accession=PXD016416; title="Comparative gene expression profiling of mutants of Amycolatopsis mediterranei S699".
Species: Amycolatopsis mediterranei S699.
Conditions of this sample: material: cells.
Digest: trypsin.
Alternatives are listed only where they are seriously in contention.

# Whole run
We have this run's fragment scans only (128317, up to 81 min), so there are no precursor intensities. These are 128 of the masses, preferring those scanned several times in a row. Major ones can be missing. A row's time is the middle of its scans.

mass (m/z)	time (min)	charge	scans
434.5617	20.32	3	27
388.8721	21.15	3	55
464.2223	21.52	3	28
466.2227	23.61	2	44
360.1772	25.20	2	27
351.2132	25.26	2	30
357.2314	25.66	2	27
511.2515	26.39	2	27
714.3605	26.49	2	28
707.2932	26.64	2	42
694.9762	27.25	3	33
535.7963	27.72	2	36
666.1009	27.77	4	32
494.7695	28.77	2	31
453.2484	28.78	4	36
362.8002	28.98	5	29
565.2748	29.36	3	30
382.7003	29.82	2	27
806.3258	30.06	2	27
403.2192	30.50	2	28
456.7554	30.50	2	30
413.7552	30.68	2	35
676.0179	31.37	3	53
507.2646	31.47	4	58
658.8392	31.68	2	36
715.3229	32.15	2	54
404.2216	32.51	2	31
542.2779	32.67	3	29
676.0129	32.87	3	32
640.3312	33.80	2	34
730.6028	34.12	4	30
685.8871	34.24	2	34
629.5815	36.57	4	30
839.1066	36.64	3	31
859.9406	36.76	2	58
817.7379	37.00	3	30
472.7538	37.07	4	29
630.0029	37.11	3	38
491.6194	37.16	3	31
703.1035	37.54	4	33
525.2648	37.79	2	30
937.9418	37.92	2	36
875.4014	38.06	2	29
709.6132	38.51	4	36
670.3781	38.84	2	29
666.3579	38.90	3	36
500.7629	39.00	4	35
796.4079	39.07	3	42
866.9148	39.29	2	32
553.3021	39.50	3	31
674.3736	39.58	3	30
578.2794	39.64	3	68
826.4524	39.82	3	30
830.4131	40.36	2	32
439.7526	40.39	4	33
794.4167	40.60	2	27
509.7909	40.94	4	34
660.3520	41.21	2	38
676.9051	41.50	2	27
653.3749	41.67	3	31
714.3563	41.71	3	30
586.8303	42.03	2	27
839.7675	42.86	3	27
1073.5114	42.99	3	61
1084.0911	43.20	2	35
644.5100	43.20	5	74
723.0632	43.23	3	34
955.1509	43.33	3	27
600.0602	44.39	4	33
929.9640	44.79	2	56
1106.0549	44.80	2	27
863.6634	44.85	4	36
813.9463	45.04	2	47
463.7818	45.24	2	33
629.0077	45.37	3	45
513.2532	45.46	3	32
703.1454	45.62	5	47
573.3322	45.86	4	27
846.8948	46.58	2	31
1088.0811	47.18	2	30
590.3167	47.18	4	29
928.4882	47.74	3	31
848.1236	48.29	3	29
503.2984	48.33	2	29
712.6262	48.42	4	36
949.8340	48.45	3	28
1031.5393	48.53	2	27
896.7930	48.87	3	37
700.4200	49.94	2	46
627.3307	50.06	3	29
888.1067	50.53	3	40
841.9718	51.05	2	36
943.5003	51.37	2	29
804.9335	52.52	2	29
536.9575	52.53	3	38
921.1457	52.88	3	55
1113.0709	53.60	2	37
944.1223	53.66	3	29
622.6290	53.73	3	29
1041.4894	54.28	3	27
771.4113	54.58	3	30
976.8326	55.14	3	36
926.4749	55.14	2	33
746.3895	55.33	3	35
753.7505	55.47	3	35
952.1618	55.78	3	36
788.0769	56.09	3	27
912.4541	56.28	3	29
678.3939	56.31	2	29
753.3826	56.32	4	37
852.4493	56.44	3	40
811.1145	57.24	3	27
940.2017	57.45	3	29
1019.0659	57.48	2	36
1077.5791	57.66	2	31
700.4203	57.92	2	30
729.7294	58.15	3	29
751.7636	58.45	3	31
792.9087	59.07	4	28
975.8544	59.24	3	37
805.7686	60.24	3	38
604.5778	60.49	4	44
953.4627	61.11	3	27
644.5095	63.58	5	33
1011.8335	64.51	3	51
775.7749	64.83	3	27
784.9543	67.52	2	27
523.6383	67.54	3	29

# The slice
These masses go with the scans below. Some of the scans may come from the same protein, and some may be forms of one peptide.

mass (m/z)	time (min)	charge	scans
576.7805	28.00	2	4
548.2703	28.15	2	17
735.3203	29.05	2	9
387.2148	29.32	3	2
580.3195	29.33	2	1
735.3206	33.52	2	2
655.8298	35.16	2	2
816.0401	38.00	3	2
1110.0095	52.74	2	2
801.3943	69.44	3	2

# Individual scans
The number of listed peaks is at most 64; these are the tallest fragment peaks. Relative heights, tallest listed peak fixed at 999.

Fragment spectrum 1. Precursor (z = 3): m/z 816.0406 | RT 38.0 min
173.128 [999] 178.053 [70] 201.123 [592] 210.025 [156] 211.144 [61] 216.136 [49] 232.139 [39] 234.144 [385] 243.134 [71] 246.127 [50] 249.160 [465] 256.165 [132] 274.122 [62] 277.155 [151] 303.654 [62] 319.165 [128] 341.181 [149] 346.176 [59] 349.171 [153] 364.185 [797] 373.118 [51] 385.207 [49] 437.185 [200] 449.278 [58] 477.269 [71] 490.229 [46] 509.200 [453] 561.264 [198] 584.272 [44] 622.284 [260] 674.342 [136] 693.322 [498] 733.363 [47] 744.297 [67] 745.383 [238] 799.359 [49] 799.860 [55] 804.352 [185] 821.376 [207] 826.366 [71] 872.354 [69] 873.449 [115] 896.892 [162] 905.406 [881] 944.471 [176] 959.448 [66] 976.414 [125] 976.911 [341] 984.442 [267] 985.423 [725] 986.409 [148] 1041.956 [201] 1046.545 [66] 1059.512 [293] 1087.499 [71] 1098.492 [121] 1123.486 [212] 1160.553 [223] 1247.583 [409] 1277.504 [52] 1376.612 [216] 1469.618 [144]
Match: SIYIC[Carbamidomethyl]PDKGGEQNYQALC[Carbamidomethyl]DSK (prob. 99%)
Annotation: 173.128 -> a2, 201.123 -> b2, 216.136 -> y2-H2O, 234.144 -> y2, 246.127 -> internal IC[Carbamidomethyl]-CO, 249.160 -> internal IY-CO, 274.122 -> internal IC[Carbamidomethyl], 277.155 -> internal IY, 341.181 -> internal PDK, 346.176 -> b3-H2O, 349.171 -> y3, 364.185 -> b3, 373.118 -> internal C[Carbamidomethyl]PD, 437.185 -> internal YIC[Carbamidomethyl], 477.269 -> b4, 509.200 -> y4, 622.284 -> y5, 693.322 -> y6, 799.359 -> y14++, 799.860 -> y14++ M+1, 804.352 -> y7-NH3, 821.376 -> y7, 896.892 -> y16-NH3++, 905.406 -> y16++, 976.414 -> y17-H2O++, 976.911 -> y17-NH3++, 984.442 -> y8, 985.423 -> y17++, 1041.956 -> y18++, 1098.492 -> y9, 1123.486 -> y19++, 1469.618 -> y13
Another precursor seems to contribute: AALESTDAQALADEAR, charge 2, m/z 816.40; its peaks: 256.165 -> b3, 385.207 -> b4, 561.264 -> y5, 674.342 -> y6, 745.383 -> y7, 944.471 -> y9, 1160.553 -> y11, 1247.583 -> y12

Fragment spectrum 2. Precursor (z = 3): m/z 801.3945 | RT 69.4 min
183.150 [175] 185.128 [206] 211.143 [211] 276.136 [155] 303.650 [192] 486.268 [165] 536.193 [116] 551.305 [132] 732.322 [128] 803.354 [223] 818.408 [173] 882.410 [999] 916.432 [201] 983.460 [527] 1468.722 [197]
Match: AIADDYATLPLFQTPSM[Oxidation]WAFK (prob. 90%)
Annotation: 183.150 -> internal LP-CO, 185.128 -> b2, 211.143 -> internal LP, 486.268 -> internal PLFQ, 551.305 -> y4, 803.354 -> b8-H2O, 882.410 -> y7, 916.432 -> b9-H2O, 983.460 -> y8, 1468.722 -> y12

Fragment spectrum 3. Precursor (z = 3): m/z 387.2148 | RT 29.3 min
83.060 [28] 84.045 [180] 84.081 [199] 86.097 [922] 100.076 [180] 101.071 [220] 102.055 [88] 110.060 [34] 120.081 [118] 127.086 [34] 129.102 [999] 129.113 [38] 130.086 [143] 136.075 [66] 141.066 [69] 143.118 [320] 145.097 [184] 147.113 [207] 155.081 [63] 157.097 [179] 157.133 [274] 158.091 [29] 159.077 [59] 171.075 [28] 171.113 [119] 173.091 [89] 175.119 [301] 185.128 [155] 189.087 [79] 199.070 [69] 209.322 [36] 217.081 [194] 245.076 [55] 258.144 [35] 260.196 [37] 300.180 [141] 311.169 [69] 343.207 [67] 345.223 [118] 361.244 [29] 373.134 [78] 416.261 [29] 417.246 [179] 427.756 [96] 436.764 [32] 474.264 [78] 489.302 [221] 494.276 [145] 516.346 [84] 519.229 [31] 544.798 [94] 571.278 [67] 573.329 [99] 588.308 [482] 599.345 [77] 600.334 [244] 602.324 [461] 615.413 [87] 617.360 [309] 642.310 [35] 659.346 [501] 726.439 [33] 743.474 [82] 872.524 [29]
Match: ATDEQVKLQK (prob. 99%)
Annotation: 84.045 -> E-H2O immonium, 84.081 -> K-NH3 immonium, 86.097 -> L/I immonium, 101.071 -> Q immonium, 102.055 -> E immonium, 129.102 -> y1-H2O, 130.086 -> y1-NH3, 145.097 -> a2, 147.113 -> y1, 155.081 -> b2-H2O, 173.091 -> b2, 258.144 -> y2-NH3, 373.134 -> internal DEQ, 427.756 -> y7-H2O++, 436.764 -> y7++, 494.276 -> y8++, 516.346 -> y4, 544.798 -> y9++, 615.413 -> y5, 726.439 -> y6-NH3, 743.474 -> y6, 872.524 -> y7

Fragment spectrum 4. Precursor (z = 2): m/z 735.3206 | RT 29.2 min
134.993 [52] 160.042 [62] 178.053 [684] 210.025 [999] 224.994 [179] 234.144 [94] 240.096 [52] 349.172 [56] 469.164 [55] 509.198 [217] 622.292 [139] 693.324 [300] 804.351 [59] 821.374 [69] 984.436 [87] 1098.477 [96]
Against scan 1, the neutral mass is about 976.47 Da lighter. Shared peaks include scan 1's y2, y3, y4, y5, y6, y7, y8 and y9.
Match: GGEQNYQALC[Carbamidomethyl]DSK (prob. 99%)
Annotation: 234.144 -> y2, 349.172 -> y3, 469.164 -> b5-NH3, 509.198 -> y4, 622.292 -> y5, 693.324 -> y6, 804.351 -> y7-NH3, 821.374 -> y7, 984.436 -> y8, 1098.477 -> y9

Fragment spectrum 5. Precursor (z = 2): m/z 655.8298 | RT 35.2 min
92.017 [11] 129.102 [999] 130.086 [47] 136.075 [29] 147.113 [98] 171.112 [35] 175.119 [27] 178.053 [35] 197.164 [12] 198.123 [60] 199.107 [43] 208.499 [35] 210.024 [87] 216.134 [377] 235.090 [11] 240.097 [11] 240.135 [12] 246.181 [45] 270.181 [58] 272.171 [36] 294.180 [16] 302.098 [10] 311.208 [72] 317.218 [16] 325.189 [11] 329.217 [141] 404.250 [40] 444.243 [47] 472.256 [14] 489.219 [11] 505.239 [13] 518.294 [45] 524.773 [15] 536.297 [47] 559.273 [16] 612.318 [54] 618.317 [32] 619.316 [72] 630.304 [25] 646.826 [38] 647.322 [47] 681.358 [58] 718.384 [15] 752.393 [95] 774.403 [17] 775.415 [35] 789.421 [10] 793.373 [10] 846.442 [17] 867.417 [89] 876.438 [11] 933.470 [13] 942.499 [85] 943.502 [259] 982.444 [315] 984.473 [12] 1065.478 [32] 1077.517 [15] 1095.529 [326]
Match: SKIDDAYNSAVK (prob. 90%)
Annotation: 129.102 -> y1-H2O, 130.086 -> y1-NH3, 136.075 -> Y immonium, 147.113 -> y1, 171.112 -> internal AV, 198.123 -> b2-H2O, 199.107 -> b2-NH3, 216.134 -> b2, 246.181 -> y2, 302.098 -> internal DDA, 311.208 -> b3-H2O, 317.218 -> y3, 329.217 -> b3, 404.250 -> y4, 444.243 -> b4, 489.219 -> b9-NH3++, 518.294 -> y5, 559.273 -> b5, 612.318 -> y11++, 630.304 -> b6, 646.826 -> parent-H2O++, 647.322 -> parent-NH3++, 681.358 -> y6, 752.393 -> y7, 793.373 -> b7, 867.417 -> y8, 982.444 -> y9, 1065.478 -> b10, 1077.517 -> y10-H2O, 1095.529 -> y10

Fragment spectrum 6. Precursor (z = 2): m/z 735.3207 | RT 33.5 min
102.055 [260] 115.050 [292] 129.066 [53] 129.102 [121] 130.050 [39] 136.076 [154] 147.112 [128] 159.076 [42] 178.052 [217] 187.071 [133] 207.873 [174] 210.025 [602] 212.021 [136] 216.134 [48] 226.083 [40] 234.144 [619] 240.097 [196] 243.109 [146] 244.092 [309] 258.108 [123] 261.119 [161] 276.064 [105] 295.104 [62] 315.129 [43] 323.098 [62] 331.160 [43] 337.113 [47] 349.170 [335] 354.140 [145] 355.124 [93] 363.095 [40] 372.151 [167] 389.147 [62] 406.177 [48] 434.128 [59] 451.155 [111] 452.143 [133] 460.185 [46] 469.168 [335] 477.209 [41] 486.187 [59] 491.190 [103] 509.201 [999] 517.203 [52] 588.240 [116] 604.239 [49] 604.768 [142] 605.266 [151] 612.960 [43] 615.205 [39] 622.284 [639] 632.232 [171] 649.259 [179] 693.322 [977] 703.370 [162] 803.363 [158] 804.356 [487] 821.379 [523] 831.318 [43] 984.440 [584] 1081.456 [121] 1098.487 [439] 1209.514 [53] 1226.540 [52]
The same precursor as scan 4, but 4 min later. Recurring here: scan 4's y2, y3, y4, y5, y6, y7, y8 and y9.
Match: GGEQNYQALC[Carbamidomethyl]DSK (prob. 99%)
Annotation: 102.055 -> E immonium, 115.050 -> b2, 129.102 -> y1-H2O, 136.076 -> Y immonium, 147.112 -> y1, 159.076 -> internal GE-CO, 187.071 -> internal GE, 216.134 -> y2-H2O, 226.083 -> b3-H2O, 234.144 -> y2, 240.097 -> internal EQ-H2O, 243.109 -> internal QN, 244.092 -> b3, 258.108 -> internal EQ, 276.064 -> internal C[Carbamidomethyl]D, 315.129 -> internal GEQ, 331.160 -> y3-H2O, 349.170 -> y3, 354.140 -> b4-H2O, 355.124 -> b4-NH3, 363.095 -> internal C[Carbamidomethyl]DS, 372.151 -> b4, 389.147 -> internal LC[Carbamidomethyl]D, 460.185 -> internal ALC[Carbamidomethyl]D, 469.168 -> b5-NH3, 477.209 -> internal NYQA, 486.187 -> b5, 491.190 -> y4-H2O, 509.201 -> y4, 604.768 -> y10-H2O++, 605.266 -> y10-H2O++ M+1, 622.284 -> y5, 632.232 -> b6-NH3, 649.259 -> b6, 693.322 -> y6, 803.363 -> y7-H2O, 804.356 -> y7-NH3, 821.379 -> y7, 831.318 -> b8-NH3, 984.440 -> y8, 1081.456 -> y9-NH3, 1098.487 -> y9, 1209.514 -> y10-NH3, 1226.540 -> y10

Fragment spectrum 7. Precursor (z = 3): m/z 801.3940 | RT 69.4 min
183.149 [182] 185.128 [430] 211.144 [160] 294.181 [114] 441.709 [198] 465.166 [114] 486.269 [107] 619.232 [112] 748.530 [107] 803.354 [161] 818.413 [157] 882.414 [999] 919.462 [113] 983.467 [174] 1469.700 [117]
The same precursor as scan 2 and at about the same time. Recurring here: that scan's b2, y7 and y8.
Match: AIADDYATLPLFQTPSM[Oxidation]WAFK (prob. 60%)
Annotation: 183.149 -> internal LP-CO, 185.128 -> b2, 211.144 -> internal LP, 294.181 -> y2, 441.709 -> y7++, 486.269 -> internal PLFQ, 803.354 -> b8-H2O, 882.414 -> y7, 919.462 -> y8-CH4SO, 983.467 -> y8

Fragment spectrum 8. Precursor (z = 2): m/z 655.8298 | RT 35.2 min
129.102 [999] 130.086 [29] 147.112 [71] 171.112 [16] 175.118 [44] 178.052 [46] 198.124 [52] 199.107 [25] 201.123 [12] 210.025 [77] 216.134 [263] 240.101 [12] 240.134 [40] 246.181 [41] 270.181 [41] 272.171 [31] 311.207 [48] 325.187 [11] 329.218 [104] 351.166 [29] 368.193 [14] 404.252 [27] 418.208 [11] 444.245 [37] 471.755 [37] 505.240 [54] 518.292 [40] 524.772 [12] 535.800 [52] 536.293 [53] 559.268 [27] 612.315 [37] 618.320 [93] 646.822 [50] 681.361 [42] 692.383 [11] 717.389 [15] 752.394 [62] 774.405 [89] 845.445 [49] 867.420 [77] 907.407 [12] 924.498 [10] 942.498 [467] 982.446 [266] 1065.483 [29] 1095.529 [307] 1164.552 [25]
Same precursor as scan 5 and at about the same time. Recurring here: that scan's y4, y5, y6, y7, y8, y9, y10 and y11++.
Match: SKIDDAYNSAVK (prob. 90%)
Annotation: 129.102 -> y1-H2O, 130.086 -> y1-NH3, 147.112 -> y1, 171.112 -> internal AV, 198.124 -> b2-H2O, 199.107 -> b2-NH3, 216.134 -> b2, 246.181 -> y2, 311.207 -> b3-H2O, 329.218 -> b3, 404.252 -> y4, 444.245 -> b4, 518.292 -> y5, 559.268 -> b5, 612.315 -> y11++, 646.822 -> parent-H2O++, 681.361 -> y6, 752.394 -> y7, 867.420 -> y8, 907.407 -> b8, 982.446 -> y9, 1065.483 -> b10, 1095.529 -> y10, 1164.552 -> b11

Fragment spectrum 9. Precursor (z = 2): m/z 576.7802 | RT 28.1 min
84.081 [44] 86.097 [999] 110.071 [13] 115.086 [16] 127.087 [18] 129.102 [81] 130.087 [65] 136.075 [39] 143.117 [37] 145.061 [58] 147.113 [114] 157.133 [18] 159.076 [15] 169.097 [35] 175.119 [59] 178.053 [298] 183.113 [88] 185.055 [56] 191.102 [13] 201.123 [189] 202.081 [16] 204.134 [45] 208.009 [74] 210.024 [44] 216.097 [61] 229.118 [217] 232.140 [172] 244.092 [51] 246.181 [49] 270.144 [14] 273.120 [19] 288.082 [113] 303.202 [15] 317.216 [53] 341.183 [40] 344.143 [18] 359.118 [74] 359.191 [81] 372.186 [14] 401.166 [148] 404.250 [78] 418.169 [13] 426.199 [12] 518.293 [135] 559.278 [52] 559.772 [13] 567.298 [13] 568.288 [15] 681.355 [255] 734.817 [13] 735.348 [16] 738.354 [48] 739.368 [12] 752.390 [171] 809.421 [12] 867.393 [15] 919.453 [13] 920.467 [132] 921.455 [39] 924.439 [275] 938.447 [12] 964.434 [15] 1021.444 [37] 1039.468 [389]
Relative to scan 5, the neutral mass is about 158.10 Da lighter. Recurring here: that scan's y1, y2, y3, y4, y5, y6 and y7. Moved by the same mass: scan 5's b5 to 401.166 (b3 here).
Match: IDD[Carbamidomethyl]AYNSAVK (prob. 75%)
Annotation: 84.081 -> K-NH3 immonium, 86.097 -> L/I immonium, 129.102 -> y1-H2O, 130.087 -> y1-NH3, 136.075 -> Y immonium, 147.113 -> y1, 159.076 -> internal SA, 201.123 -> a2, 202.081 -> internal NS, 216.097 -> internal D[Carbamidomethyl]A-CO, 229.118 -> b2, 244.092 -> internal D[Carbamidomethyl]A, 246.181 -> y2, 273.120 -> internal NSA, 288.082 -> internal DD[Carbamidomethyl], 317.216 -> y3, 341.183 -> y6++, 359.118 -> internal DD[Carbamidomethyl]A, 372.186 -> internal NSAV, 401.166 -> b3, 404.250 -> y4, 518.293 -> y5, 681.355 -> y6, 752.390 -> y7, 924.439 -> y8, 1039.468 -> y9

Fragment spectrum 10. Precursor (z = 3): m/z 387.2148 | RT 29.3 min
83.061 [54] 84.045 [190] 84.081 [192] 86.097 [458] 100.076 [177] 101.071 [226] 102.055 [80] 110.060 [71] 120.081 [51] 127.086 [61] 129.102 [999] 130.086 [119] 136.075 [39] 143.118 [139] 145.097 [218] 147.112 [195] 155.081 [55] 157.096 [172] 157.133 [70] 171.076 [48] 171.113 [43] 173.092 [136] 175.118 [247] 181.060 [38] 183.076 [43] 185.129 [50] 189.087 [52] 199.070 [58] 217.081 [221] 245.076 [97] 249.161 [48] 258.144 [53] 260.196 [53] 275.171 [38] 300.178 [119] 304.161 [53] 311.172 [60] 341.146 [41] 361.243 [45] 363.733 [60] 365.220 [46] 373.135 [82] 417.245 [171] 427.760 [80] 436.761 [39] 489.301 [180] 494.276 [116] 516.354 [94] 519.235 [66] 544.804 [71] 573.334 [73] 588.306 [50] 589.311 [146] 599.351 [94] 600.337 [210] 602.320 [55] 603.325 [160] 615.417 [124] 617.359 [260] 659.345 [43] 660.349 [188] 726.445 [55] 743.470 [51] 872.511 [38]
Same precursor as scan 3 and at about the same time. Shared peaks include that scan's y1, y4, y5, y6, y7, y7++, y8++ and y9++.
Match: ATDEQVKLQK (prob. 99%)
Annotation: 84.045 -> E-H2O immonium, 84.081 -> K-NH3 immonium, 86.097 -> L/I immonium, 101.071 -> Q immonium, 102.055 -> E immonium, 129.102 -> y1-H2O, 130.086 -> y1-NH3, 145.097 -> a2, 147.112 -> y1, 155.081 -> b2-H2O, 173.092 -> b2, 258.144 -> y2-NH3, 275.171 -> y2, 363.733 -> y6-NH3++, 373.135 -> internal DEQ, 427.760 -> y7-H2O++, 436.761 -> y7++, 494.276 -> y8++, 516.354 -> y4, 544.804 -> y9++, 615.417 -> y5, 726.445 -> y6-NH3, 743.470 -> y6, 872.511 -> y7

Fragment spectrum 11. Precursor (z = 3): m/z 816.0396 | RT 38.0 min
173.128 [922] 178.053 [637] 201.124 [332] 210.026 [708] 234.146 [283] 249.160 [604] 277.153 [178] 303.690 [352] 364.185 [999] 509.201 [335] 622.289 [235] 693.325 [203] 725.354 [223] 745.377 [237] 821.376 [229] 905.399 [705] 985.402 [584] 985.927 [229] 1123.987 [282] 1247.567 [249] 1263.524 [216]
The same precursor as scan 1 and at about the same time. The peaks in common include scan 1's b2, b3, y2, y4, y5, y6, y7 and y16++.
Match: SIYIC[Carbamidomethyl]PDKGGEQNYQALC[Carbamidomethyl]DSK (prob. 90%)
Annotation: 173.128 -> a2, 201.124 -> b2, 234.146 -> y2, 249.160 -> internal IY-CO, 277.153 -> internal IY, 364.185 -> b3, 509.201 -> y4, 622.289 -> y5, 693.325 -> y6, 821.376 -> y7, 905.399 -> y16++

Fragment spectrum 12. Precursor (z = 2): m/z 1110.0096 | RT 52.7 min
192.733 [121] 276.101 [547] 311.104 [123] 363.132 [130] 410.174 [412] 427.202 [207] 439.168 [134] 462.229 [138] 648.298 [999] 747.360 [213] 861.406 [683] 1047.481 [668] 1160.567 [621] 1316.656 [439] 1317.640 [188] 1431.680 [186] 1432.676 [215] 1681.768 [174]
Match: VYM[Oxidation]QSYDGVLWNVGEWEK (prob. 99%)
Annotation: 276.101 -> internal M[Oxidation]Q, 311.104 -> internal YM[Oxidation], 363.132 -> internal M[Oxidation]QS, 410.174 -> b3, 462.229 -> y3, 648.298 -> y5, 747.360 -> y6, 861.406 -> y7, 1047.481 -> y8, 1160.567 -> y9, 1316.656 -> y11, 1431.680 -> y12, 1432.676 -> y12 M+1, 1681.768 -> y14

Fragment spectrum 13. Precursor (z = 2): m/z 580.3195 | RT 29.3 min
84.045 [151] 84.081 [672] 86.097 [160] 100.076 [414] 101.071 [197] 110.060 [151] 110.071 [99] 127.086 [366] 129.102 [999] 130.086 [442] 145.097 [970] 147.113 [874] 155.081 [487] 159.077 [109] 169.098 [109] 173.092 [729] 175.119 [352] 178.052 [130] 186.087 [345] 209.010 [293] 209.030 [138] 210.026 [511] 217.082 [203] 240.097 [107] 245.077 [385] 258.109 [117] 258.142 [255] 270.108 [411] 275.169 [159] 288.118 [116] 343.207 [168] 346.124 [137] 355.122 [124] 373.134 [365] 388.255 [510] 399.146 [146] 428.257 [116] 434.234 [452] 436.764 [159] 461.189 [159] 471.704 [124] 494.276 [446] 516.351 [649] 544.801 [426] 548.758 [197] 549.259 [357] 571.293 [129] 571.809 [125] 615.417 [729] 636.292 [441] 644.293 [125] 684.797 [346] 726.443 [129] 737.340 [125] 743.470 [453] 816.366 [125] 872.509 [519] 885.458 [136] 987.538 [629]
Same neutral mass as scan 3, at another charge and at about the same time. The peaks in common include scan 3's y1, y4, y5, y6, y7, y7++, y8++ and y9++.
Match: ATDEQVKLQK (prob. 99%)
Annotation: 84.045 -> E-H2O immonium, 84.081 -> K-NH3 immonium, 86.097 -> L/I immonium, 101.071 -> Q immonium, 129.102 -> y1-H2O, 130.086 -> y1-NH3, 145.097 -> a2, 147.113 -> y1, 155.081 -> b2-H2O, 173.092 -> b2, 217.082 -> internal TD, 240.097 -> internal EQ-H2O, 245.077 -> internal DE, 258.109 -> internal EQ, 258.142 -> y2-NH3, 270.108 -> b3-H2O, 275.169 -> y2, 288.118 -> b3, 346.124 -> internal TDE, 355.122 -> internal DEQ-H2O, 373.134 -> internal DEQ, 388.255 -> y3, 399.146 -> b4-H2O, 428.257 -> y7-NH3++, 434.234 -> b8-H2O++, 436.764 -> y7++, 494.276 -> y8++, 516.351 -> y4, 544.801 -> y9++, 571.809 -> parent-NH3++, 615.417 -> y5, 644.293 -> b6, 726.443 -> y6-NH3, 743.470 -> y6, 872.509 -> y7, 885.458 -> b8, 987.538 -> y8

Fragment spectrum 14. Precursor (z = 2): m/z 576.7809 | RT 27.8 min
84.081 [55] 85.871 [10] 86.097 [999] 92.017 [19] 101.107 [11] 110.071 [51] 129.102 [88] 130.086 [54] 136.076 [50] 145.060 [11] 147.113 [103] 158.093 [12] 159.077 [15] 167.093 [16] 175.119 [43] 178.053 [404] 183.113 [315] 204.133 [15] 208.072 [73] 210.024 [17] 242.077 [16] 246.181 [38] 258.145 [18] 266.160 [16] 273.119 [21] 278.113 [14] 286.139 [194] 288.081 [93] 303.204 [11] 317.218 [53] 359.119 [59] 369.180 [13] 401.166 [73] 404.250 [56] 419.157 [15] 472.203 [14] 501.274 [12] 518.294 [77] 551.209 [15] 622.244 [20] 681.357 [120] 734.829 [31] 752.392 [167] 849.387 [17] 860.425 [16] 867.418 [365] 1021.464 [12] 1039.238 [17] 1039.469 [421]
Relative to scan 5, this peptide measures about 158.10 Da lighter. Recurring here: scan 5's y1, y2, y3, y4, y5, y6, y7 and y8. Shifted by that mass: scan 5's b4 to 286.139 (b2 here), b5 to 401.166 (b3 here), b6 to 472.203 (b4 here).
Match: ID[Carbamidomethyl]DAYNSAVK (prob. 90%)
Annotation: 84.081 -> K-NH3 immonium, 86.097 -> L/I immonium, 101.107 -> K immonium, 129.102 -> y1-H2O, 130.086 -> y1-NH3, 136.076 -> Y immonium, 147.113 -> y1, 159.077 -> internal SA, 246.181 -> y2, 258.145 -> a2, 273.119 -> internal NSA, 278.113 -> internal YN, 286.139 -> b2, 288.081 -> internal D[Carbamidomethyl]D, 317.218 -> y3, 359.119 -> internal D[Carbamidomethyl]DA, 401.166 -> b3, 404.250 -> y4, 472.203 -> b4, 518.294 -> y5, 681.357 -> y6, 752.392 -> y7, 867.418 -> y8, 1021.464 -> y9-H2O, 1039.469 -> y9

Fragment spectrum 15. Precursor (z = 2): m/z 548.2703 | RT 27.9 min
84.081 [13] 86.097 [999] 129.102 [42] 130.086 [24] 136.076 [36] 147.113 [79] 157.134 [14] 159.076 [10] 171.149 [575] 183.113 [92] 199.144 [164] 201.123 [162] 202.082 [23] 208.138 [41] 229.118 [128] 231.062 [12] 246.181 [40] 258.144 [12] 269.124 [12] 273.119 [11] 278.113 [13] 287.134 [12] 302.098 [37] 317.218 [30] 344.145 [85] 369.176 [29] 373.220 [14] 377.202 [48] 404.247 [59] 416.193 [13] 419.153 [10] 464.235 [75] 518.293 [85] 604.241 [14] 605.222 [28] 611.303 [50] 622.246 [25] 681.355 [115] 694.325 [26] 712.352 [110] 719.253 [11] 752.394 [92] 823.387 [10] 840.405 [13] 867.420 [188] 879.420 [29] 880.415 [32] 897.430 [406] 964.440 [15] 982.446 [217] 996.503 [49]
Relative to scan 14, the neutral mass is about 57.02 Da lighter. The peaks in common include scan 14's y1, y2, y3, y4, y5, y6, y7 and y8. Moved by the same mass: that scan's b2 to 229.118, b3 to 344.145, y9 to 982.446.
Match: IDDAYNSAVK (prob. 99%)
Annotation: 84.081 -> K-NH3 immonium, 86.097 -> L/I immonium, 129.102 -> y1-H2O, 130.086 -> y1-NH3, 136.076 -> Y immonium, 147.113 -> y1, 159.076 -> internal SA, 201.123 -> a2, 202.082 -> internal NS, 229.118 -> b2, 231.062 -> internal DD, 246.181 -> y2, 258.144 -> internal SAV, 273.119 -> internal NSA, 278.113 -> internal YN, 302.098 -> internal DDA, 317.218 -> y3, 344.145 -> b3, 404.247 -> y4, 518.293 -> y5, 681.355 -> y6, 752.394 -> y7, 867.420 -> y8, 964.440 -> y9-H2O, 982.446 -> y9
Another precursor seems to contribute: VVGQTFSTEK, charge 2, m/z 548.29; its peaks: 199.144 -> b2, 377.202 -> y3, 464.235 -> y4, 611.303 -> y5, 712.352 -> y6, 840.405 -> y7, 897.430 -> y8, 996.503 -> y9

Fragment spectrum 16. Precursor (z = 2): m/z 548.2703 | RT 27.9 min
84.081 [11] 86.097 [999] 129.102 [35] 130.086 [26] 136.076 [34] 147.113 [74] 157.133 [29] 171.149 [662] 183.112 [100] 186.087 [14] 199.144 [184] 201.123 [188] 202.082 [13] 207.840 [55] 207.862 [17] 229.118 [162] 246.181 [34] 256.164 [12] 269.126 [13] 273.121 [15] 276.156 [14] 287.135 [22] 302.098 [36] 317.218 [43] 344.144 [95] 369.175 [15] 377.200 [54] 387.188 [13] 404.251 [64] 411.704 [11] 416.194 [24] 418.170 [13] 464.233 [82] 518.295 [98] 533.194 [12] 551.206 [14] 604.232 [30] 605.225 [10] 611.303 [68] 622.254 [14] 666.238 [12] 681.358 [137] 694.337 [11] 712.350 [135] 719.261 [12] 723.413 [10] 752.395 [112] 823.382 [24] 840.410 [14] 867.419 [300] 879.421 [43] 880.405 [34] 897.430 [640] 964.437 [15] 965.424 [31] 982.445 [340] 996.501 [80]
The same precursor as scan 15 and at about the same time. The peaks in common include that scan's y2, y3, y4, y5, y6, y7, y8 and y9.
Match: IDDAYNSAVK (prob. 99%)
Annotation: 84.081 -> K-NH3 immonium, 86.097 -> L/I immonium, 129.102 -> y1-H2O, 130.086 -> y1-NH3, 136.076 -> Y immonium, 147.113 -> y1, 201.123 -> a2, 202.082 -> internal NS, 229.118 -> b2, 246.181 -> y2, 273.121 -> internal NSA, 302.098 -> internal DDA, 317.218 -> y3, 344.144 -> b3, 404.251 -> y4, 518.295 -> y5, 681.358 -> y6, 752.395 -> y7, 867.419 -> y8, 964.437 -> y9-H2O, 965.424 -> y9-NH3, 982.445 -> y9
Another precursor seems to contribute: VVGQTFSTEK, charge 2, m/z 548.29; its peaks: 199.144 -> b2, 256.164 -> b3, 276.156 -> y2, 377.200 -> y3, 464.233 -> y4, 611.303 -> y5, 712.350 -> y6, 840.410 -> y7, 897.430 -> y8, 996.501 -> y9

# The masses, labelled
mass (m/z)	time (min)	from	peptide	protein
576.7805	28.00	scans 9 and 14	ID[Carbamidomethyl]DAYNSAVK	Dipeptide/oligopeptide ABC transporter periplasmic protein (A0A9R0P5V1)
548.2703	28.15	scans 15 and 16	IDDAYNSAVK	Dipeptide/oligopeptide ABC transporter periplasmic protein (A0A9R0P5V1)
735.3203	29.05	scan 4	GGEQNYQALC[Carbamidomethyl]DSK	Dipeptide/oligopeptide ABC transporter periplasmic protein (A0A9R0P5V1)
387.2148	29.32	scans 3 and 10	ATDEQVKLQK	Dipeptide/oligopeptide ABC transporter periplasmic protein (A0A9R0P5V1)
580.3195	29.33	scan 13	ATDEQVKLQK	Dipeptide/oligopeptide ABC transporter periplasmic protein (A0A9R0P5V1)
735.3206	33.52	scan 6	GGEQNYQALC[Carbamidomethyl]DSK	Dipeptide/oligopeptide ABC transporter periplasmic protein (A0A9R0P5V1)
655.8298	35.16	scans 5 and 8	SKIDDAYNSAVK	Dipeptide/oligopeptide ABC transporter periplasmic protein (A0A9R0P5V1)
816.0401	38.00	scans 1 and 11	SIYIC[Carbamidomethyl]PDKGGEQNYQALC[Carbamidomethyl]DSK	Dipeptide/oligopeptide ABC transporter periplasmic protein (A0A9R0P5V1)
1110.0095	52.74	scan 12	VYM[Oxidation]QSYDGVLWNVGEWEK	Dipeptide/oligopeptide ABC transporter periplasmic protein (A0A9R0P5V1)
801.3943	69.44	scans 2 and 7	AIADDYATLPLFQTPSM[Oxidation]WAFK	Dipeptide/oligopeptide ABC transporter periplasmic protein (A0A9R0P5V1)

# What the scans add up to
- Scans 1, 2, 3, 4, 5, 6, 8, 10, 11, 12, 13, 14, 15 and 16: 7 peptides of Dipeptide/oligopeptide ABC transporter periplasmic protein (RAM_41245, A0A9R0P5V1). These scans cover residues 503-543, 550-570 and 575-592 of its 594 residues. Scans 7 and 9 may belong here too.